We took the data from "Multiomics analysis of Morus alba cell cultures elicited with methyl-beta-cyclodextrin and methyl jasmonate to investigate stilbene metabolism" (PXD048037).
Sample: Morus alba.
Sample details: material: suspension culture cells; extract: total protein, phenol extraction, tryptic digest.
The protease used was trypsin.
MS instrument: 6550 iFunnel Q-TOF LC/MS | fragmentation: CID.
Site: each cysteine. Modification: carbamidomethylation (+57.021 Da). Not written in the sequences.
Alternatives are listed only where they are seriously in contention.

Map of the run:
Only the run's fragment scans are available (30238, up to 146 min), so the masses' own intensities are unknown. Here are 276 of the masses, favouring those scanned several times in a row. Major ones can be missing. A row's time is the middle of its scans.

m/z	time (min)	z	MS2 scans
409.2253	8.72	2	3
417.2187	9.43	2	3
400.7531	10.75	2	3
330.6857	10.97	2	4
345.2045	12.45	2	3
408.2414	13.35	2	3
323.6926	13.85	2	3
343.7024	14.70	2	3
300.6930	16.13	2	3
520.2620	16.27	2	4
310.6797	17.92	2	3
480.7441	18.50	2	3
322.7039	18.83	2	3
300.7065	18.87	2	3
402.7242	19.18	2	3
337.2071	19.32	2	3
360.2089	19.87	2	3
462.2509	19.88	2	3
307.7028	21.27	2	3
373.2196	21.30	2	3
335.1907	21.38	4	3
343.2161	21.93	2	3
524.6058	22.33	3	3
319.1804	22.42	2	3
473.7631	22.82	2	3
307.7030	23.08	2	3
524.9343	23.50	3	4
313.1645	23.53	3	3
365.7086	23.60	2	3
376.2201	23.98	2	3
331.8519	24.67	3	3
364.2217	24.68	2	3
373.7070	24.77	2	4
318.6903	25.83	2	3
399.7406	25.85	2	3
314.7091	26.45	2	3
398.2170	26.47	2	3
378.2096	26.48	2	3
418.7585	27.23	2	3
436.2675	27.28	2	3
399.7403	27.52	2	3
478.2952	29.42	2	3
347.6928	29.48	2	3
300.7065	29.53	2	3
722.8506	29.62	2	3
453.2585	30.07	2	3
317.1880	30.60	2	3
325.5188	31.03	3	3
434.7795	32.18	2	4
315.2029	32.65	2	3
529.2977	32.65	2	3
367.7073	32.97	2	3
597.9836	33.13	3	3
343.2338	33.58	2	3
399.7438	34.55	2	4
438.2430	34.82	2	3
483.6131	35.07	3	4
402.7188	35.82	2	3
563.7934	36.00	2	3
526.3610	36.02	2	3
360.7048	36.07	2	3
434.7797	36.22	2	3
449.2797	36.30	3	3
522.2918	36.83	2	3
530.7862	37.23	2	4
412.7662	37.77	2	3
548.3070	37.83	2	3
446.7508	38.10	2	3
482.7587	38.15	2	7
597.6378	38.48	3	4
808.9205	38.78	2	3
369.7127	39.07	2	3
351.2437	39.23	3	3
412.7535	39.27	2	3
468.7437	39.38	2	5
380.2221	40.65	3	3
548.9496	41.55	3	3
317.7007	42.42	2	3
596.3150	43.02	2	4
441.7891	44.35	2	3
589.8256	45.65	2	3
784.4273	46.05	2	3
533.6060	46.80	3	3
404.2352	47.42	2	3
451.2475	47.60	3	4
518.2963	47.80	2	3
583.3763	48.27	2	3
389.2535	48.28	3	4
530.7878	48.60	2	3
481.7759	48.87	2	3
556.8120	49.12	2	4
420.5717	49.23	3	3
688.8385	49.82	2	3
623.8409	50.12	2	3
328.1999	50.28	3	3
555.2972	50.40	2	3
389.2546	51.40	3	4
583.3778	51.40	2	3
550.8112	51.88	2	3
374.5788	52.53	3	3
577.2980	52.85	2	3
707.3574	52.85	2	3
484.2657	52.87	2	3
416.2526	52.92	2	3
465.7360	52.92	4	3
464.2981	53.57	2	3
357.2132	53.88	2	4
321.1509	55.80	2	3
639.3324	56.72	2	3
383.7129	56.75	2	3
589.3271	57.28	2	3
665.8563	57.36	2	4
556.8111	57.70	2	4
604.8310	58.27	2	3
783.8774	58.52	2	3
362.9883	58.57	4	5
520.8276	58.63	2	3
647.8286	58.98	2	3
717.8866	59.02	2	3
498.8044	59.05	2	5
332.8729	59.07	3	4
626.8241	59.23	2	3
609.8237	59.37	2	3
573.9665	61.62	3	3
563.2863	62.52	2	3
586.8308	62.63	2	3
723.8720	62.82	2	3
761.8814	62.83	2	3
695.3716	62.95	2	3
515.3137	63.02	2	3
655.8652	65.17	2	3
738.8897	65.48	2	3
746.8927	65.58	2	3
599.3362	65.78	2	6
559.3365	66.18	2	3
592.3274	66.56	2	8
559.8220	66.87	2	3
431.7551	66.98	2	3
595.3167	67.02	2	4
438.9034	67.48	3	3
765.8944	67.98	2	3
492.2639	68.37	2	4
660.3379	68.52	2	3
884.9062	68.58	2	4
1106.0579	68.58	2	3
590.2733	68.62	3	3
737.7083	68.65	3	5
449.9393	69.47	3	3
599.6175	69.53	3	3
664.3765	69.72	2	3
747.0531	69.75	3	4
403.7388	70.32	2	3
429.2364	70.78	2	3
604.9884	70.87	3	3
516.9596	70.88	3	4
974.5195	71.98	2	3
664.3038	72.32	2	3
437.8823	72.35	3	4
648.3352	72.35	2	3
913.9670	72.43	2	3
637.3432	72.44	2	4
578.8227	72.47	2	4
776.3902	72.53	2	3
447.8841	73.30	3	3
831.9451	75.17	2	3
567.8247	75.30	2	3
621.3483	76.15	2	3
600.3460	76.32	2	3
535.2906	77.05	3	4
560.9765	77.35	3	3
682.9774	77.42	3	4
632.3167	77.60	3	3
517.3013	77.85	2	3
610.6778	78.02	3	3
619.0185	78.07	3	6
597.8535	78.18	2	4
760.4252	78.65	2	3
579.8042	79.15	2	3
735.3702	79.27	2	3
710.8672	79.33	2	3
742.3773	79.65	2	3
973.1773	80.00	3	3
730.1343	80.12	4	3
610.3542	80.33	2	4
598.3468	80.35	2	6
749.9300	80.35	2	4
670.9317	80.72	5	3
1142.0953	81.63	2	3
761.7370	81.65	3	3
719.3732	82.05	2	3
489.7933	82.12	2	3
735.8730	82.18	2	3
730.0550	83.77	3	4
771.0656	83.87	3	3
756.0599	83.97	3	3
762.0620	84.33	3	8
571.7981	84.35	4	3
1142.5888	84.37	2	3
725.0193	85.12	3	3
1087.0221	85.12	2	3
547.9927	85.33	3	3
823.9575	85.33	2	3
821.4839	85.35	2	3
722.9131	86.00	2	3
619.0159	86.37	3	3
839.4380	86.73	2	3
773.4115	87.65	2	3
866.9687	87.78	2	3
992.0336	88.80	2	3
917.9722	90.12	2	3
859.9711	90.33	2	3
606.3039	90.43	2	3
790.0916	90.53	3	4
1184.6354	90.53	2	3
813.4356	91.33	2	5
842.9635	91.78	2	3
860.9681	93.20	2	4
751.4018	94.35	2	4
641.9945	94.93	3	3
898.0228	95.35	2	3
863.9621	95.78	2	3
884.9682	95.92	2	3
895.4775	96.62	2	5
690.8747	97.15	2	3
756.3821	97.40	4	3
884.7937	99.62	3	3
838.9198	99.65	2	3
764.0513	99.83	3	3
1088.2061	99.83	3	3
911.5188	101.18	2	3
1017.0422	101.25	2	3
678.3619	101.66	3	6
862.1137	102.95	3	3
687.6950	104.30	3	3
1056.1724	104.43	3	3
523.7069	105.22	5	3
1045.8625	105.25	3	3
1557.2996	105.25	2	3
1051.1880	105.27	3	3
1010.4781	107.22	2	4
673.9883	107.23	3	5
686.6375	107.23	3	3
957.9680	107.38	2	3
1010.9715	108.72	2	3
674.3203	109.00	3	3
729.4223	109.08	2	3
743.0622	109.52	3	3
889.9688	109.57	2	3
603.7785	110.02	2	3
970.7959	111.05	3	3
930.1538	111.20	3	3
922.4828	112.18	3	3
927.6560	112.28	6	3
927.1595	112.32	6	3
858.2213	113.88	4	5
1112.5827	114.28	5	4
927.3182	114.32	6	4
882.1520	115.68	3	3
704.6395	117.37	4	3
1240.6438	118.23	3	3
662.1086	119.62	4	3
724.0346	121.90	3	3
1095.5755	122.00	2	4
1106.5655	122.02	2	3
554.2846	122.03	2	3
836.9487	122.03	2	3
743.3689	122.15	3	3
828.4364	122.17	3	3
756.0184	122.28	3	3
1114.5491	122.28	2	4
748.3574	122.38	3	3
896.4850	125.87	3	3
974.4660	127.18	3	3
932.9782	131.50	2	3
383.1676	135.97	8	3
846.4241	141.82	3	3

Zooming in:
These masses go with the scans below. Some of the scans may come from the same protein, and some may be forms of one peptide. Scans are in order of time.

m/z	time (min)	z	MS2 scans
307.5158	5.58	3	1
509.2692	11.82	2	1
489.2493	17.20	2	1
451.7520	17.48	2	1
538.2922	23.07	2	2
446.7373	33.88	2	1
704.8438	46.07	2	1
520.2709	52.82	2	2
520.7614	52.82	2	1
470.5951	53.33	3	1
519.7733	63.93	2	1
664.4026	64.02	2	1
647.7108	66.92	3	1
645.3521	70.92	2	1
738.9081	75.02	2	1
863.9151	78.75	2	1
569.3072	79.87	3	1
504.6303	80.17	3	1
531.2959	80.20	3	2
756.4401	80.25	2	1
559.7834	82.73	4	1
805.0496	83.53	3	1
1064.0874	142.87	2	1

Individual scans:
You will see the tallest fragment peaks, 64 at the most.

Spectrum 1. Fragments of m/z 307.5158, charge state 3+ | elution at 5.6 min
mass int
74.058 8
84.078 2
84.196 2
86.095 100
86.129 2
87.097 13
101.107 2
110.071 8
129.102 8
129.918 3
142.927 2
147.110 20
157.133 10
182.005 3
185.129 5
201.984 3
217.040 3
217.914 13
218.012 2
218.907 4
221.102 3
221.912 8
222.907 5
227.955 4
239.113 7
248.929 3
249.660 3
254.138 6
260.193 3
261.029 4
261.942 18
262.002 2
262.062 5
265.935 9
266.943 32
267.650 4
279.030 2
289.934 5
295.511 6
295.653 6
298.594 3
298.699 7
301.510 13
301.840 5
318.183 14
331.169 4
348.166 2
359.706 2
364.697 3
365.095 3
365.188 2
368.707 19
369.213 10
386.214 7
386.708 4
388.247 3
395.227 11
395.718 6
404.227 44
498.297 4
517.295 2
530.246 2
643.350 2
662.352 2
Matched peaks: 74.058 (y1++) | 86.095 (imm. L/I) | 87.097 (imm. L/I isotope) | 101.107 (imm. K) | 110.071 (imm. H) | 129.102 (y1-H2O) | 147.110 (y1) | 157.133 (a2) | 185.129 (b2) | 221.102 (internal TH-H2O) | 239.113 (internal TH) | 249.660 (y4++) | 260.193 (y2) | 301.510 (parent-H2O+++) | 301.840 (parent-NH3+++) | 318.183 (y5++) | 331.169 (b6++) | 359.706 (y6-H2O++) | 368.707 (y6++) | 395.227 (y7-H2O++) | 395.718 (y7-NH3++) | 404.227 (y7++) | 498.297 (y4)
Interpretation: IATHTHIK
ID confidence: secure, 99%
From: RuvB-like helicase (L484_009480, W9QZR4, Morus notabilis)

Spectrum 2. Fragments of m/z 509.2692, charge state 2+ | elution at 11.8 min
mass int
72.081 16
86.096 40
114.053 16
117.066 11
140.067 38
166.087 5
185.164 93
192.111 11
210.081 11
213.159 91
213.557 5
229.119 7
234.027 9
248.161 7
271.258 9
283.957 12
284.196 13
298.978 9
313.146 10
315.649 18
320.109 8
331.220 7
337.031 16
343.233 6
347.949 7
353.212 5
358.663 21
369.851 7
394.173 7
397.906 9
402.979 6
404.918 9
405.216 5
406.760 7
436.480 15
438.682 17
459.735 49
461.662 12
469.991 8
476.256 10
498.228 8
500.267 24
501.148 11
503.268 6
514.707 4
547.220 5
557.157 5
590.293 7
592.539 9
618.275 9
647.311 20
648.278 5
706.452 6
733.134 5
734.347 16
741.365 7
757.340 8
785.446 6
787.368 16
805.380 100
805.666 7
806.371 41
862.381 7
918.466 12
Matched peaks: 72.081 (imm. V) | 86.096 (imm. L/I) | 185.164 (a2) | 213.159 (b2) | 284.196 (b3) | 315.649 (y6-NH3++) | 353.212 (b4-H2O) | 358.663 (y7-H2O++) | 405.216 (y3) | 459.735 (y9++) | 476.256 (y4) | 500.267 (parent-H2O++) | 590.293 (y5) | 647.311 (y6) | 734.347 (y7) | 787.368 (y8-H2O) | 805.380 (y8) | 918.466 (y9)
Interpretation: VLASGNATER
ID confidence: secure, 99%
From: Actin-related protein 4 (L484_003016, W9R529, Morus notabilis)

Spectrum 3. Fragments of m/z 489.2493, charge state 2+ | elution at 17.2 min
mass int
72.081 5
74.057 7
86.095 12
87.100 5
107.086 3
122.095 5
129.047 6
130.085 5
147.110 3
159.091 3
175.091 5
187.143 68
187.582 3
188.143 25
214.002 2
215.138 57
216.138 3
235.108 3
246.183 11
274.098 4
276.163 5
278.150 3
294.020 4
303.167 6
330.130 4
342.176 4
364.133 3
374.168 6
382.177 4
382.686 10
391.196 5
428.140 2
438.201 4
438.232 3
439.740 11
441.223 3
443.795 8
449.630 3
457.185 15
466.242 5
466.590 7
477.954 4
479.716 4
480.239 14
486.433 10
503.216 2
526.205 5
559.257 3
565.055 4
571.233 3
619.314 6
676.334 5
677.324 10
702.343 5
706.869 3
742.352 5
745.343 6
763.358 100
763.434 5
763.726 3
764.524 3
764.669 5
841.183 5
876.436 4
Matched peaks: 72.081 (imm. V) | 86.095 (imm. L/I) | 187.143 (a2) | 215.138 (b2) | 276.163 (y2) | 374.168 (y3-NH3) | 382.177 (y7++) | 391.196 (y3) | 480.239 (parent-H2O++) | 619.314 (y5) | 676.334 (y6) | 702.343 (b7) | 745.343 (y7-H2O) | 763.358 (y7) | 876.436 (y8)
Interpretation: TISGEVDTR
ID confidence: secure, 98%
From: Mitochondrial outer membrane protein porin of 36 kDa (L484_021090, W9R9M3, Morus notabilis)

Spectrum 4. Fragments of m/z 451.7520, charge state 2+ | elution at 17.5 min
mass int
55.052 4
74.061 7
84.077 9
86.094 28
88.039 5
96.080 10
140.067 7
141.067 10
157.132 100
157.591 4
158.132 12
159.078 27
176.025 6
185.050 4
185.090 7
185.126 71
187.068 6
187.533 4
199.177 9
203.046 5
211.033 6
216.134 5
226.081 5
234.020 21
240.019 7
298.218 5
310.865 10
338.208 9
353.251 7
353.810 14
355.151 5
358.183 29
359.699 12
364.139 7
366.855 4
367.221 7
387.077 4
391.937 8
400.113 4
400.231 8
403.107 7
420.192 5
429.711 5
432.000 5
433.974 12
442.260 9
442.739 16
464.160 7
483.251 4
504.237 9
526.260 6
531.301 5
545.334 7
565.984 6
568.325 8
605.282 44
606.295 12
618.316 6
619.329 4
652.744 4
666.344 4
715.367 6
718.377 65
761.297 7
Matched peaks: 86.094 (imm. L/I) | 88.039 (imm. D) | 157.132 (a2) | 185.126 (b2) | 298.218 (b3) | 442.739 (parent-H2O++) | 504.237 (y4) | 605.282 (y5) | 718.377 (y6)
Interpretation: AILTDQNK
ID confidence: probable, 85%
From: ATPase family AAA domain-containing protein 3 (L484_023520, W9R6N2, Morus notabilis)

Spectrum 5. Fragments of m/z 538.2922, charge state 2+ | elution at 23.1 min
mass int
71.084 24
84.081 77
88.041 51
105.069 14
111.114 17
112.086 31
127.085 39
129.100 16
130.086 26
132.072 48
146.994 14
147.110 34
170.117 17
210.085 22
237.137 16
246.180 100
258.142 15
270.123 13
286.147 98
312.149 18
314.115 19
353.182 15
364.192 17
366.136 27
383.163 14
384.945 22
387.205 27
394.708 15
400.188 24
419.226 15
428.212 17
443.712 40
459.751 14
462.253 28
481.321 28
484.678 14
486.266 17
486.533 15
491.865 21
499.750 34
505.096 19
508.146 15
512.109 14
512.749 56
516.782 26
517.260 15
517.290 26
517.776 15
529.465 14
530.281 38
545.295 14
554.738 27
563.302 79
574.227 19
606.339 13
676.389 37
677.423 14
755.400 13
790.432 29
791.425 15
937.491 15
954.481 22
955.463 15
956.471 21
Matched peaks: 84.081 (imm. K-NH3) | 130.086 (y1-NH3) | 147.110 (y1) | 246.180 (y2) | 286.147 (b2) | 383.163 (b3-NH3) | 387.205 (y7-NH3++) | 400.188 (b3) | 462.253 (y4) | 545.295 (y5-H2O) | 563.302 (y5) | 676.389 (y6) | 790.432 (y7)
Interpretation: NK(carb)NITTDVK
ID confidence: probable, 90%
From: Mitochondrial outer membrane protein porin of 36 kDa (L484_021090, W9R9M3, Morus notabilis)

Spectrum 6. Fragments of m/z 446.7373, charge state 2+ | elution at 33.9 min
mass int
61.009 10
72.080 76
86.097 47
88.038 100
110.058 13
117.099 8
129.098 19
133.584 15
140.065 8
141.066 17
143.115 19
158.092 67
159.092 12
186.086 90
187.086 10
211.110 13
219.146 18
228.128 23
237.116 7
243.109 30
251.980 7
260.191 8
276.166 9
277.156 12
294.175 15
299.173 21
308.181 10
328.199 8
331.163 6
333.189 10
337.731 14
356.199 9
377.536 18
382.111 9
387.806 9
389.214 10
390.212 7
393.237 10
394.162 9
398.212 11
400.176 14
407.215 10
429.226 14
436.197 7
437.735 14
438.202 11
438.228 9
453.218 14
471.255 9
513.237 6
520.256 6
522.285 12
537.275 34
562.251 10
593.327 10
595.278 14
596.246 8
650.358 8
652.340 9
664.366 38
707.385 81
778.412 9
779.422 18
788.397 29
Matched peaks: 86.097 (imm. L/I) | 158.092 (a2) | 186.086 (b2) | 243.109 (b3) | 276.166 (y2) | 328.199 (a4) | 356.199 (b4) | 437.735 (parent-H2O++) | 438.228 (parent-NH3++) | 453.218 (b5-NH3) | 520.256 (y4-NH3) | 537.275 (y4) | 650.358 (y5) | 707.385 (y6) | 778.412 (y7)
Interpretation: NAGLNFTR
ID confidence: secure, 98%
From: Mitochondrial outer membrane protein porin of 36 kDa (L484_021090, W9R9M3, Morus notabilis)

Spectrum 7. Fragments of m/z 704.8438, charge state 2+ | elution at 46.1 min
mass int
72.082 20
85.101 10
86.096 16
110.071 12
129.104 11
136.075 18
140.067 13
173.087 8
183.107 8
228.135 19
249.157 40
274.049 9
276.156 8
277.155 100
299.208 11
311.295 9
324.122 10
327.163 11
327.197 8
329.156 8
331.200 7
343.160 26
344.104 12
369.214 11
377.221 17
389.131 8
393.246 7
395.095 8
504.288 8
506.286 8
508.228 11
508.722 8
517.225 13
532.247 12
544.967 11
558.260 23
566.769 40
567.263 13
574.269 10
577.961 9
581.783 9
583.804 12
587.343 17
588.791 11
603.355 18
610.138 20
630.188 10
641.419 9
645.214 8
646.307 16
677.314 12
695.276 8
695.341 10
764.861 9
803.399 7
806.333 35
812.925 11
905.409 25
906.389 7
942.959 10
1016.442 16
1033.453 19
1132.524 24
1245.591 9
Matched peaks: 72.082 (imm. V) | 86.096 (imm. L/I) | 129.104 (y1-H2O) | 136.075 (imm. Y) | 228.135 (internal VQ) | 249.157 (a2) | 276.156 (y2) | 277.155 (b2) | 504.288 (b4) | 508.228 (y9-H2O++) | 508.722 (y9-NH3++) | 517.225 (y9++) | 558.260 (y10-NH3++) | 566.769 (y10++) | 603.355 (b5) | 646.307 (y6) | 806.333 (y7) | 905.409 (y8) | 1016.442 (y9-NH3) | 1033.453 (y9) | 1132.524 (y10) | 1245.591 (y11)
Interpretation: YIVQVCAPDSEK
ID confidence: secure, 99%
From: 5'-nucleotidase surE (L484_004451, W9QLZ8, Morus notabilis)

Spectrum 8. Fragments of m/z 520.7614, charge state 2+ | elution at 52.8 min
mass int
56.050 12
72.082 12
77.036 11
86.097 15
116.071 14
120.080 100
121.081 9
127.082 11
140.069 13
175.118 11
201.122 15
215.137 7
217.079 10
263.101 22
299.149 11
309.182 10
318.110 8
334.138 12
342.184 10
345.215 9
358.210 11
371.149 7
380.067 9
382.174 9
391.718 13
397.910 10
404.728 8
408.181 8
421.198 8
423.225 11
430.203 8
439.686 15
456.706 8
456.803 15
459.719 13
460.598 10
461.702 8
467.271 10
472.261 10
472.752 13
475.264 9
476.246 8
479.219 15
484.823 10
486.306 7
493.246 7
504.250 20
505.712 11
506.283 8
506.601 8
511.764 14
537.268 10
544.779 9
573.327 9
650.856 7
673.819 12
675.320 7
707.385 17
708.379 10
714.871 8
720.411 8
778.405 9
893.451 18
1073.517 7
Compared with scan 6, the neutral mass is about 148.05 Da heavier. Recurring here: that scan's y4, y6 and y7. Shifted by that mass: scan 6's b2 to 334.138 (b3 here), b4 to 504.250 (b5 here).
Matched peaks: 86.097 (imm. L/I) | 120.080 (imm. F) | 121.081 (imm. F isotope) | 175.118 (y1) | 263.101 (b2) | 334.138 (b3) | 423.225 (y3) | 476.246 (a5) | 504.250 (b5) | 511.764 (parent-H2O++) | 537.268 (y4) | 707.385 (y6) | 778.405 (y7) | 893.451 (y8)
Interpretation: FN(deam)AGLNFTR
ID confidence: secure, 98%
From: Mitochondrial outer membrane protein porin of 36 kDa (L484_021090, W9R9M3, Morus notabilis)

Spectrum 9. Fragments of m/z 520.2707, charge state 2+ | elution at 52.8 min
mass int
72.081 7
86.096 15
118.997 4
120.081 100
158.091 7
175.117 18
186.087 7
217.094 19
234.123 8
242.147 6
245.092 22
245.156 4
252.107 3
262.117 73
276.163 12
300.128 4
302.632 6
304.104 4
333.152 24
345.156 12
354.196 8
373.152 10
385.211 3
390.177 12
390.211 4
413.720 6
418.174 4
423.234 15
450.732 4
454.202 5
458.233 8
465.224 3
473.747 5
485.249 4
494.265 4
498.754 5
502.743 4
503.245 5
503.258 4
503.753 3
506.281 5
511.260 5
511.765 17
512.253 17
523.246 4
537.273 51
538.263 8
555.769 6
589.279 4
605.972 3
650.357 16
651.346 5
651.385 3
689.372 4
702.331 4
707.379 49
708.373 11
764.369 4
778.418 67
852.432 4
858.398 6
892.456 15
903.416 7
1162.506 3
Relative to scan 8, this peptide measures about 0.98 Da lighter. The peaks in common include that scan's y1, y3, y4, y6 and y7. Shifted by that mass: scan 8's b2 to 262.117, b3 to 333.152, b5 to 503.258, y8 to 892.456.
Matched peaks: 86.096 (imm. L/I) | 120.081 (imm. F) | 158.091 (y1-NH3) | 175.117 (y1) | 186.087 (internal NA) | 234.123 (a2) | 242.147 (internal AGL) | 245.092 (b2-NH3) | 262.117 (b2) | 276.163 (y2) | 333.152 (b3) | 354.196 (y6++) | 373.152 (b4-NH3) | 390.177 (b4) | 423.234 (y3) | 485.249 (b5-H2O) | 503.258 (b5) | 511.260 (parent-H2O++) | 537.273 (y4) | 650.357 (y5) | 689.372 (y6-H2O) | 707.379 (y6) | 764.369 (b7) | 778.418 (y7) | 892.456 (y8)
Interpretation: FNAGLNFTR
ID confidence: secure, 99%
From: Mitochondrial outer membrane protein porin of 36 kDa (L484_021090, W9R9M3, Morus notabilis)

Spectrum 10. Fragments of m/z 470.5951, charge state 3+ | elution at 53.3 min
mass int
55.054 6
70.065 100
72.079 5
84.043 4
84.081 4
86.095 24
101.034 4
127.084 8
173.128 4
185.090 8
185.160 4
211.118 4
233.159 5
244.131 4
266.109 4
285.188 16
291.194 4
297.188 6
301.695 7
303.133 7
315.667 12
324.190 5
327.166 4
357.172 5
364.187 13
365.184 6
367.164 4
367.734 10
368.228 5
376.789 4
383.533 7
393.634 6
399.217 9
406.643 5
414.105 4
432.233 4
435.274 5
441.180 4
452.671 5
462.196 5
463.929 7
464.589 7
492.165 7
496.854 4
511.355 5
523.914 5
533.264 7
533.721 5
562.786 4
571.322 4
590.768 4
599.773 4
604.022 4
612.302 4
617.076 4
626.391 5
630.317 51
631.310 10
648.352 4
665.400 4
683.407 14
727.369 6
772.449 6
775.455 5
Matched peaks: 70.065 (imm. P) | 84.043 (imm. E-H2O) | 86.095 (imm. L/I) | 285.188 (b2) | 315.667 (y6++) | 327.166 (internal PGTA) | 364.187 (y7++) | 464.589 (parent-H2O+++) | 511.355 (b4) | 533.264 (y5) | 612.302 (y6-H2O) | 626.391 (b5) | 630.317 (y6) | 665.400 (b6-H2O) | 683.407 (b6) | 727.369 (y7)
Interpretation: IK(carb)ILDGPPGTAER
ID confidence: uncertain, 50%
Not ruled out: (carb)-IKILDGPPGTAER [outside chance, 35%]
From: Poly(RC)-binding protein 1 (L484_024555, W9RHP7, Morus notabilis)

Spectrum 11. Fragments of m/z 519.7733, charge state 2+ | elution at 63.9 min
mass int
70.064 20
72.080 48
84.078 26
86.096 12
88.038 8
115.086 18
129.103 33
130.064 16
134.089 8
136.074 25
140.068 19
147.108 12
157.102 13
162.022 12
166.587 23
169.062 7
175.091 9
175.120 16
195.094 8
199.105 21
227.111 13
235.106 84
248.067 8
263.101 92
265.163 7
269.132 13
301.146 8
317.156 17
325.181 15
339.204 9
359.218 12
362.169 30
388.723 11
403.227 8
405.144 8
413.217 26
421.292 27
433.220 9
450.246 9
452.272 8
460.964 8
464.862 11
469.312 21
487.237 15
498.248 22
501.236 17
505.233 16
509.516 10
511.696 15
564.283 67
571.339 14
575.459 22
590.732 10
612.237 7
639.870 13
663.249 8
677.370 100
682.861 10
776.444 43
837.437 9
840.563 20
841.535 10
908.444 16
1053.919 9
Matched peaks: 72.080 (imm. V) | 86.096 (imm. L/I) | 88.038 (a1) | 175.120 (y1) | 235.106 (a2) | 263.101 (b2) | 362.169 (b3) | 388.723 (y6++) | 433.220 (y3-NH3) | 450.246 (y3) | 564.283 (y4) | 677.370 (y5) | 776.444 (y6)
Interpretation: DFVLNQFR
ID confidence: secure, 99%
From: Shaggy-related protein kinase epsilon (L484_020526, W9SBA1, Morus notabilis)

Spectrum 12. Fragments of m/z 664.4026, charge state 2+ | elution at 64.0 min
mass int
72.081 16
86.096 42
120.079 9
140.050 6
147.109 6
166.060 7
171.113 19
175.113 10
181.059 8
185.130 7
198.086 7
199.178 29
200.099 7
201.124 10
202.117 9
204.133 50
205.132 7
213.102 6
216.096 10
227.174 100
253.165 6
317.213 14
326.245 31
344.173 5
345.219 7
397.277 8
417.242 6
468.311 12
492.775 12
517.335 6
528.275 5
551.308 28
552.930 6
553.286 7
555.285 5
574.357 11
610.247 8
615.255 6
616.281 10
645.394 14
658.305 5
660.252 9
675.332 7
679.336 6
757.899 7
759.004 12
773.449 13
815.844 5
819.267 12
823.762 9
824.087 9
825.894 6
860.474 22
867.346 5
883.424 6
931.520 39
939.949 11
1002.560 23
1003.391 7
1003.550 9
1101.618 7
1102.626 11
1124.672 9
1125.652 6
Matched peaks: 72.081 (imm. V) | 86.096 (imm. L/I) | 171.113 (internal VA) | 198.086 (internal SQ-H2O) | 199.178 (a2) | 201.124 (internal SL) | 204.133 (y2) | 216.096 (internal SQ) | 227.174 (b2) | 317.213 (y3) | 326.245 (b3) | 397.277 (b4) | 468.311 (b5) | 492.775 (y11-H2O++) | 517.335 (y5) | 551.308 (y12++) | 574.357 (y6) | 645.394 (y7) | 773.449 (y8) | 860.474 (y9) | 931.520 (y10) | 1002.560 (y11) | 1101.618 (y12) | 1124.672 (b12)
Interpretation: LLVAASQAGSLIGK
ID confidence: secure, 99%
From: Poly(RC)-binding protein 1 (L484_024555, W9RHP7, Morus notabilis)

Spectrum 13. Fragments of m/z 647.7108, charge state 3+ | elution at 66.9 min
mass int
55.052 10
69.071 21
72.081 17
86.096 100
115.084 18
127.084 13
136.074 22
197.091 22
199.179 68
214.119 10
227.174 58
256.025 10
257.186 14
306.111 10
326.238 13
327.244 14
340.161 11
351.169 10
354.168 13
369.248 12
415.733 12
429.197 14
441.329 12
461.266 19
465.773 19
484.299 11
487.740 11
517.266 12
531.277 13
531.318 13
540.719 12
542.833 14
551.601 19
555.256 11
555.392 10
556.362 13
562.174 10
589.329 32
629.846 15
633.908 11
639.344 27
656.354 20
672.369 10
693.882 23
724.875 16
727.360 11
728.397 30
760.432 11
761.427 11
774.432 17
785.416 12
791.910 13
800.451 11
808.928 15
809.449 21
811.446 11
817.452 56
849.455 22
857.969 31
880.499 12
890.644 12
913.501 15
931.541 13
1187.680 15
Matched peaks: 72.081 (imm. V) | 86.096 (imm. L/I) | 199.179 (a2) | 227.174 (b2) | 326.238 (b3) | 461.266 (y5) | 465.773 (y9++) | 589.329 (y6) | 693.882 (y14++) | 728.397 (y15-H2O++) | 760.432 (y7) | 817.452 (y8) | 849.455 (y18-NH3++) | 857.969 (y18++) | 880.499 (b10-H2O) | 913.501 (y9-NH3) | 1187.680 (y12)
Interpretation: LLVAASQAGSLIGK(carb)QGGTVK
ID confidence: outside chance, 35%
From: Poly(RC)-binding protein 1 (L484_024555, W9RHP7, Morus notabilis), if the peptide is right

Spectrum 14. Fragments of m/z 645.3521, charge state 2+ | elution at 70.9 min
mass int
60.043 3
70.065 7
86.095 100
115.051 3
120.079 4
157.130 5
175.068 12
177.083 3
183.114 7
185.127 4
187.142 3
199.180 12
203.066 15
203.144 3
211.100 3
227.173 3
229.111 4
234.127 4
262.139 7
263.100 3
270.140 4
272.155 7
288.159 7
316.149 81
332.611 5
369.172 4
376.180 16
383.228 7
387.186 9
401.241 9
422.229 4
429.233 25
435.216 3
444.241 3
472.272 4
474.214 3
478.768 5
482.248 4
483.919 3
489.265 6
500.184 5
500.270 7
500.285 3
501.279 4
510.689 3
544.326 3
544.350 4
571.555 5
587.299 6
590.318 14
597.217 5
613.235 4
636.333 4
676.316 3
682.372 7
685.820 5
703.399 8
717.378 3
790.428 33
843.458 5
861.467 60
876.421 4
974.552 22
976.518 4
Matched peaks: 60.043 (a1) | 86.095 (imm. L/I) | 175.068 (a2) | 185.127 (internal IA) | 199.180 (internal LI-CO) | 203.066 (b2) | 227.173 (internal LI) | 262.139 (y2) | 288.159 (a3) | 316.149 (b3) | 376.180 (y3) | 401.241 (a4) | 422.229 (y8-H2O++) | 429.233 (b4) | 472.272 (a5) | 478.768 (y9-H2O++) | 489.265 (y4) | 500.270 (b5) | 544.326 (y10++) | 587.299 (b6) | 590.318 (y5) | 636.333 (parent-H2O++) | 682.372 (b7-H2O) | 703.399 (y6) | 790.428 (y7) | 843.458 (y8-H2O) | 861.467 (y8) | 974.552 (y9)
Interpretation: SDLIASLTLNDK
ID confidence: secure, 99%
From: Mitochondrial outer membrane protein porin of 36 kDa (L484_021090, W9R9M3, Morus notabilis)

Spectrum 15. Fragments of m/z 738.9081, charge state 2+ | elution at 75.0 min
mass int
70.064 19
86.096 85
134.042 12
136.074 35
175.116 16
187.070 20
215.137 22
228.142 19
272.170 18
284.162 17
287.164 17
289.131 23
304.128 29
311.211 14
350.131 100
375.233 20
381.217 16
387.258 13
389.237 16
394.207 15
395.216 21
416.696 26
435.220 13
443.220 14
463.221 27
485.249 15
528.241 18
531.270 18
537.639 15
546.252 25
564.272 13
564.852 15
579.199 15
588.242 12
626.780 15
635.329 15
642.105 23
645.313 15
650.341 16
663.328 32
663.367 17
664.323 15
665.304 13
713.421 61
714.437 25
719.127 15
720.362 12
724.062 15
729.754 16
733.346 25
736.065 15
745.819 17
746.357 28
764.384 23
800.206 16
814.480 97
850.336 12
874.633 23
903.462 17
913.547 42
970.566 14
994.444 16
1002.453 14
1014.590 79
Matched peaks: 70.064 (imm. P) | 86.096 (imm. L/I) | 136.074 (imm. Y) | 175.116 (y1) | 187.070 (b2) | 215.137 (internal IT) | 350.131 (b3) | 375.233 (y3) | 435.220 (a4) | 463.221 (b4) | 546.252 (b5-H2O) | 564.272 (b5) | 645.313 (b6-H2O) | 663.328 (b6) | 713.421 (y7) | 746.357 (b7-H2O) | 764.384 (b7) | 814.480 (y8) | 913.547 (y9) | 1014.590 (y10)
Interpretation: EGYITVTPLGAISR
ID confidence: secure, 98%
From: 5'-nucleotidase surE (L484_004451, W9QLZ8, Morus notabilis)

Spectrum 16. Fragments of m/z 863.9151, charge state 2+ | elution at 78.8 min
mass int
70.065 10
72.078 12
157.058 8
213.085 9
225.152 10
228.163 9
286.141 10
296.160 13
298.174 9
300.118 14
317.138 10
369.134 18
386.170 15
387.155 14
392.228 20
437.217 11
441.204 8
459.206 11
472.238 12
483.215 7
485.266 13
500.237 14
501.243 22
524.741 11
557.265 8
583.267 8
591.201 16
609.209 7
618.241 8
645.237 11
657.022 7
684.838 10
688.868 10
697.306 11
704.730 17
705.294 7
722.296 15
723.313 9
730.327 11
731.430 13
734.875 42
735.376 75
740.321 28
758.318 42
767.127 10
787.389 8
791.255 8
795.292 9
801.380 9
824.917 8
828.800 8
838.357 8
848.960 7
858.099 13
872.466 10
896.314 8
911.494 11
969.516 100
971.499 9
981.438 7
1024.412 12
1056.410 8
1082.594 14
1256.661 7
Matched peaks: 70.065 (imm. P) | 286.141 (internal DGL) | 298.174 (internal SLP) | 300.118 (internal PDS) | 485.266 (y9++) | 500.237 (internal PDSSL) | 645.237 (b6) | 730.327 (a7) | 734.875 (y14++) | 735.376 (y14++ isotope) | 758.318 (b7) | 872.466 (y8) | 969.516 (y9) | 1082.594 (y10) | 1256.661 (y12)
Interpretation: EEPDSSLPPAMDGLLR
ID confidence: probable, 90%
From: Poly(RC)-binding protein 1 (L484_024555, W9RHP7, Morus notabilis)

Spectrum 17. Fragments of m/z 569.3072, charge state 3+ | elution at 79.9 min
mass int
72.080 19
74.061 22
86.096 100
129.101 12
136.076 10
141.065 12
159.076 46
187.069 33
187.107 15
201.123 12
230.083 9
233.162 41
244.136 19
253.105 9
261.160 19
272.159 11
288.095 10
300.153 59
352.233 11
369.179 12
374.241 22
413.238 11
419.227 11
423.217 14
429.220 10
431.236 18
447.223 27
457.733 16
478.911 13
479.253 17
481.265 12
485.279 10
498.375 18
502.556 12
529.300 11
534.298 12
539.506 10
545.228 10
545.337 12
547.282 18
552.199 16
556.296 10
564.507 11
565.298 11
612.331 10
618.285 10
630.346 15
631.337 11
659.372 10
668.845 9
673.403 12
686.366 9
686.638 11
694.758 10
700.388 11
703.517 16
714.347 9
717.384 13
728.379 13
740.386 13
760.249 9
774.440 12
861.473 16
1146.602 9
Matched peaks: 72.080 (imm. V) | 74.061 (y1++) | 86.096 (imm. L/I) | 129.101 (y1-H2O) | 159.076 (a2) | 187.069 (b2) | 187.107 (internal VS) | 261.160 (y2) | 272.159 (a3) | 300.153 (b3) | 374.241 (internal LFL) | 419.227 (a4) | 429.220 (b4-H2O) | 431.236 (y7++) | 447.223 (b4) | 545.337 (y4) | 565.298 (y10-NH3++) | 630.346 (y11++) | 631.337 (b6) | 673.403 (y5) | 774.440 (y6) | 861.473 (y7) | 1146.602 (y10)
Interpretation: GELFLADVSTQLK(carb)NK
ID confidence: favoured, 75%
Not ruled out: GELFLADVSTQLKNK(carb) [outside chance, 10%]
From: Mitochondrial outer membrane protein porin of 36 kDa (L484_021090, W9R9M3, Morus notabilis)

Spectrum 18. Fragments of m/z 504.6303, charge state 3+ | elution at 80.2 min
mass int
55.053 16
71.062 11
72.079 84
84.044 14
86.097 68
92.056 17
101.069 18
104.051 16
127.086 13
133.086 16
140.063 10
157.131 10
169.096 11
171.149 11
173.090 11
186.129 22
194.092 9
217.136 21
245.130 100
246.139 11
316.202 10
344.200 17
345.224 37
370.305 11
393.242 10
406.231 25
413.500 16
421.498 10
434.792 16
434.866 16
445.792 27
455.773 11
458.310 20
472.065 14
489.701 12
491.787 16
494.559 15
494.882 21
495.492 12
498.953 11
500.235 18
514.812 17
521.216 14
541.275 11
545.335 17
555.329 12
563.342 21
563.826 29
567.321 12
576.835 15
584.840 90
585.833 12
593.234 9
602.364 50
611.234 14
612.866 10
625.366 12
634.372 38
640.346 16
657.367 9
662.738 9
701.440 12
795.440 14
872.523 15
Matched peaks: 72.079 (imm. V) | 84.044 (imm. Q-NH3) | 86.097 (imm. L/I) | 101.069 (imm. Q) | 104.051 (imm. M) | 169.096 (internal PA) | 217.136 (a2) | 245.130 (b2) | 316.202 (a3) | 344.200 (b3) | 345.224 (y3) | 406.231 (b7++) | 458.310 (y4) | 491.787 (y9-H2O++) | 498.953 (parent-NH3+++) | 545.335 (y5) | 567.321 (internal PAQK(carb)V) | 584.840 (y11++) | 602.364 (y6) | 625.366 (y12-H2O++) | 634.372 (y12++) | 640.346 (b6) | 701.440 (y7) | 872.523 (y8)
Interpretation: MLVPAQK(carb)VGSIIGR
ID confidence: probable, 90%
From: Poly(RC)-binding protein 1 (L484_024555, W9RHP7, Morus notabilis)

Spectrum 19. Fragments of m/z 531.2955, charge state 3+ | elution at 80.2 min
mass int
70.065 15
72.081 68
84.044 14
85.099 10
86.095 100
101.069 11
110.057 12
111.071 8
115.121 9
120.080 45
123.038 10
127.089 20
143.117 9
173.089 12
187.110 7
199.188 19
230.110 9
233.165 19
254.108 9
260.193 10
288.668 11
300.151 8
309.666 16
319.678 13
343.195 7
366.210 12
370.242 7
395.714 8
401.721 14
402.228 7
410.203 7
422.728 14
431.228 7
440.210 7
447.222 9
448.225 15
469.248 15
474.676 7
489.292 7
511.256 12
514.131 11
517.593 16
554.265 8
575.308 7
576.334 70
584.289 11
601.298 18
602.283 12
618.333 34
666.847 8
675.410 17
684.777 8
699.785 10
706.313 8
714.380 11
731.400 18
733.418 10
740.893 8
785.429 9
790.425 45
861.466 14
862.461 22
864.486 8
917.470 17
Matched peaks: 72.081 (imm. V) | 84.044 (imm. E-H2O) | 86.095 (imm. L/I) | 101.069 (imm. Q) | 120.080 (imm. F) | 260.193 (y2) | 288.668 (y5++) | 309.666 (b5++) | 343.195 (internal TQL) | 366.210 (b6++) | 370.242 (y3-H2O) | 395.714 (y7++) | 401.721 (b7++) | 422.728 (y8-NH3++) | 447.222 (internal GELF) | 576.334 (y5) | 601.298 (b5-NH3) | 618.333 (b5) | 666.847 (b12++) | 675.410 (y6) | 714.380 (b6-NH3) | 731.400 (b6) | 785.429 (b7-NH3) | 790.425 (y7) | 861.466 (y8) | 917.470 (b8)
Interpretation: (carb)-KGELFLADVSTQLK
ID confidence: outside chance, 25%
From: Mitochondrial outer membrane protein porin of 36 kDa (L484_021090, W9R9M3, Morus notabilis), if the peptide is right

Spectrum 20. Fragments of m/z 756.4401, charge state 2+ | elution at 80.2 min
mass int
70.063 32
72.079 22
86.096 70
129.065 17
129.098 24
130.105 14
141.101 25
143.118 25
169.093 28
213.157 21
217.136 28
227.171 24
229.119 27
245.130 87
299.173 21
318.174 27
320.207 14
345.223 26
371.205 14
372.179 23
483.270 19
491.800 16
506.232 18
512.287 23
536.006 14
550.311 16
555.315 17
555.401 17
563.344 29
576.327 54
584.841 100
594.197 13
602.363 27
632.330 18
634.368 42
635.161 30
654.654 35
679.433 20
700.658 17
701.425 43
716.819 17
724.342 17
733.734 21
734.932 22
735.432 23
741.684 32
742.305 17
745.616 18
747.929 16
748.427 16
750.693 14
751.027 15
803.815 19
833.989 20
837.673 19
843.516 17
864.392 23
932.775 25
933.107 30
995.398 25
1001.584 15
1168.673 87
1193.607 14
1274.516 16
Matched peaks: 70.063 (imm. P) | 72.079 (imm. V) | 86.096 (imm. L/I) | 213.157 (internal LV) | 217.136 (a2) | 245.130 (b2) | 345.223 (y3) | 512.287 (b5) | 576.327 (y11-NH3++) | 584.841 (y11++) | 602.363 (y6) | 634.368 (y12++) | 701.425 (y7) | 747.929 (parent-NH3++) | 748.427 (parent-NH3++ isotope) | 1168.673 (y11)
Interpretation: MLVPAQK(carb)VGSIIGR
ID confidence: outside chance, 35%
From: Poly(RC)-binding protein 1 (L484_024555, W9RHP7, Morus notabilis), if the peptide is right

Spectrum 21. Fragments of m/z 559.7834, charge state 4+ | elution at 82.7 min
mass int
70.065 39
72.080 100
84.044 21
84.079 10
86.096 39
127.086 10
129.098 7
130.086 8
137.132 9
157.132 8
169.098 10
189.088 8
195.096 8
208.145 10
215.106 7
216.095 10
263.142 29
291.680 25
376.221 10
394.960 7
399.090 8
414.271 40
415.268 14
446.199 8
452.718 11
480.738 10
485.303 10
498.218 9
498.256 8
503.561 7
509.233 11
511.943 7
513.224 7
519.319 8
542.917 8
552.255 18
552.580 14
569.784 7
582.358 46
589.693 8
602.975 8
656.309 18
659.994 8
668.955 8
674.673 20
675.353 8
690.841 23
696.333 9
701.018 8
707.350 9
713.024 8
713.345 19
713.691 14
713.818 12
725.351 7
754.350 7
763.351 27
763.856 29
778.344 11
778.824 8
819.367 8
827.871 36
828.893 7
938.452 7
Matched peaks: 70.065 (imm. P) | 72.080 (imm. V) | 84.044 (imm. E-H2O) | 86.096 (imm. L/I) | 130.086 (y1-NH3) | 215.106 (b2) | 291.680 (y6++) | 414.271 (y4) | 485.303 (y5) | 582.358 (y6)
Interpretation: VDTNSNLLTTITVDEPAPGLK + a potassium ion in place of a proton (+37.956 Da) (site open)
ID confidence: uncertain, 40%
From: Mitochondrial outer membrane protein porin of 36 kDa (L484_021090, W9R9M3, Morus notabilis), if the peptide is right

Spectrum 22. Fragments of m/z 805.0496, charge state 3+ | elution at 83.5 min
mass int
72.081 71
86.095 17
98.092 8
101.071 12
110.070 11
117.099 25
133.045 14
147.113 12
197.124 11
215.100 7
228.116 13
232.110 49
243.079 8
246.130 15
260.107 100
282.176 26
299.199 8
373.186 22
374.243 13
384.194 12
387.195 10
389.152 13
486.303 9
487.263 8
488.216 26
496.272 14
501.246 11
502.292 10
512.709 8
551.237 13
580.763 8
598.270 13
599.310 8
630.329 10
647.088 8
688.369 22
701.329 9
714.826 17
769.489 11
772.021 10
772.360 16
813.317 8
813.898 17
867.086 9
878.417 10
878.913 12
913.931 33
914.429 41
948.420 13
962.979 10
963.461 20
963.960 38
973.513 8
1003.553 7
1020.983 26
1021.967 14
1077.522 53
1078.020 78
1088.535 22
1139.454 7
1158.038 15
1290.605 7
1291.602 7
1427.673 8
Matched peaks: 72.081 (imm. V) | 86.095 (imm. L/I) | 101.071 (imm. Q) | 110.070 (imm. H) | 147.113 (y1) | 232.110 (a2) | 260.107 (b2) | 373.186 (b3) | 374.243 (y4) | 389.152 (internal CLD) | 487.263 (y9++) | 488.216 (b4) | 502.292 (y5) | 688.369 (y6) | 772.021 (y21+++) | 772.360 (y21+++ isotope) | 813.898 (y15++) | 878.417 (y16++) | 878.913 (y16++ isotope) | 913.931 (y17++) | 914.429 (y17++ isotope) | 963.461 (y18++) | 963.960 (y18++ isotope) | 973.513 (y9) | 1020.983 (y19++) | 1077.522 (y20++) | 1078.020 (y20++ isotope) | 1088.535 (y10) | 1290.605 (y12) | 1291.602 (y12 isotope) | 1427.673 (y13)
Interpretation: VCLDVAEAQHAMDGLDWQGAVK
ID confidence: secure, 99%
From: Protein usf (L484_011926, W9QIC5, Morus notabilis)

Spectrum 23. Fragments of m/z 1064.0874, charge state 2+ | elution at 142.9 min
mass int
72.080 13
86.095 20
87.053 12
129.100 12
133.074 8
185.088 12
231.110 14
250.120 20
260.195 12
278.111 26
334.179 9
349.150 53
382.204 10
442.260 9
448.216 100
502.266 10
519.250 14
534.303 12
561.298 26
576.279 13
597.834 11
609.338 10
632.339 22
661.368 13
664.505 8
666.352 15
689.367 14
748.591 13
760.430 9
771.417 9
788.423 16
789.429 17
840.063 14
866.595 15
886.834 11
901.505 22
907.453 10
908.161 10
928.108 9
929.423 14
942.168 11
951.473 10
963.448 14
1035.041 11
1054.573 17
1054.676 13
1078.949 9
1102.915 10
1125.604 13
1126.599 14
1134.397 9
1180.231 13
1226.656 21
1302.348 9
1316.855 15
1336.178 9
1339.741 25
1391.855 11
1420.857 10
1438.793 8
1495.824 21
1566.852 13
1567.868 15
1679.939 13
Matched peaks: 72.080 (imm. V) | 86.095 (imm. L/I) | 87.053 (a1) | 129.100 (y1-H2O) | 250.120 (a2) | 260.195 (y2) | 278.111 (b2) | 349.150 (b3) | 448.216 (b4) | 561.298 (b5) | 609.338 (y4) | 632.339 (b6) | 661.368 (y12-H2O++) | 666.352 (y5) | 689.367 (b7) | 760.430 (a8) | 788.423 (b8) | 901.505 (b9) | 1054.573 (y9) | 1125.604 (y10) | 1126.599 (y10 isotope) | 1226.656 (y11) | 1339.741 (y12) | 1438.793 (y13) | 1495.824 (y14) | 1566.852 (y15) | 1567.868 (y15 isotope) | 1679.939 (y16)
Interpretation: NYAVIAGVITAFGALGWYLK
ID confidence: secure, 99%
From: Uncharacterized protein (L484_022329, W9QJ52, Morus notabilis)

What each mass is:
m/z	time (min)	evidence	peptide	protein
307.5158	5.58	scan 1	IATHTHIK	RuvB-like helicase (W9QZR4)
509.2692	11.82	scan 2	VLASGNATER	Actin-related protein 4 (W9R529)
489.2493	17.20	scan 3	TISGEVDTR	Mitochondrial outer membrane protein porin of 36 kDa (W9R9M3)
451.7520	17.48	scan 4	AILTDQNK	ATPase family AAA domain-containing protein 3 (W9R6N2)
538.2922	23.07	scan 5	NK(carb)NITTDVK	Mitochondrial outer membrane protein porin of 36 kDa (W9R9M3)
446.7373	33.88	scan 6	NAGLNFTR	Mitochondrial outer membrane protein porin of 36 kDa (W9R9M3)
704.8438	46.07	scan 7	YIVQVCAPDSEK	5'-nucleotidase surE (W9QLZ8)
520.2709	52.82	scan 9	FNAGLNFTR	Mitochondrial outer membrane protein porin of 36 kDa (W9R9M3)
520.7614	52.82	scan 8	FN(deam)AGLNFTR	Mitochondrial outer membrane protein porin of 36 kDa (W9R9M3)
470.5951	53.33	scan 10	IK(carb)ILDGPPGTAER (site uncertain)	Poly(RC)-binding protein 1 (W9RHP7)
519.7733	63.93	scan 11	DFVLNQFR	Shaggy-related protein kinase epsilon (W9SBA1)
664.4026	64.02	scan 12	LLVAASQAGSLIGK	Poly(RC)-binding protein 1 (W9RHP7)
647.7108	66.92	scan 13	LLVAASQAGSLIGK(carb)QGGTVK (only a guess)	Poly(RC)-binding protein 1 (W9RHP7), if the peptide is right
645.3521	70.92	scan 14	SDLIASLTLNDK	Mitochondrial outer membrane protein porin of 36 kDa (W9R9M3)
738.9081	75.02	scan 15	EGYITVTPLGAISR	5'-nucleotidase surE (W9QLZ8)
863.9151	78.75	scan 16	EEPDSSLPPAMDGLLR	Poly(RC)-binding protein 1 (W9RHP7)
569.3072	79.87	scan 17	GELFLADVSTQLK(carb)NK (site uncertain)	Mitochondrial outer membrane protein porin of 36 kDa (W9R9M3)
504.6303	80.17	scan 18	MLVPAQK(carb)VGSIIGR	Poly(RC)-binding protein 1 (W9RHP7)
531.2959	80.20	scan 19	(carb)-KGELFLADVSTQLK (only a guess)	Mitochondrial outer membrane protein porin of 36 kDa (W9R9M3), if the peptide is right
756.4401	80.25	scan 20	MLVPAQK(carb)VGSIIGR (only a guess)	Poly(RC)-binding protein 1 (W9RHP7), if the peptide is right
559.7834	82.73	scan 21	VDTNSNLLTTITVDEPAPGLK with a potassium ion in place of a proton (+37.956 Da) (unlocalised) (only a guess)	Mitochondrial outer membrane protein porin of 36 kDa (W9R9M3), if the peptide is right
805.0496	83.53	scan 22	VCLDVAEAQHAMDGLDWQGAVK	Protein usf (W9QIC5)
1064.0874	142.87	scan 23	NYAVIAGVITAFGALGWYLK	Uncharacterized protein (W9QJ52)

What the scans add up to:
- Scans 3, 5, 6, 8, 9, 14 and 17: 6 peptides of Mitochondrial outer membrane protein porin of 36 kDa (L484_021090, W9R9M3, Morus notabilis). These scans cover residues 49-70, 158-178 and 252-260 of its 276 residues. Scans 19 and 21 may belong here too.
- Scans 7 and 15: 2 peptides of 5'-nucleotidase surE (L484_004451, W9QLZ8, Morus notabilis). These scans cover residues 40-51 and 272-285 of its 310 residues.
- Scans 10, 12, 16 and 18: 4 peptides of Poly(RC)-binding protein 1 (L484_024555, W9RHP7, Morus notabilis). These scans cover residues 74-87, 103-115, 123-138 and 166-179 of its 462 residues. Scans 13 and 20 may belong here too.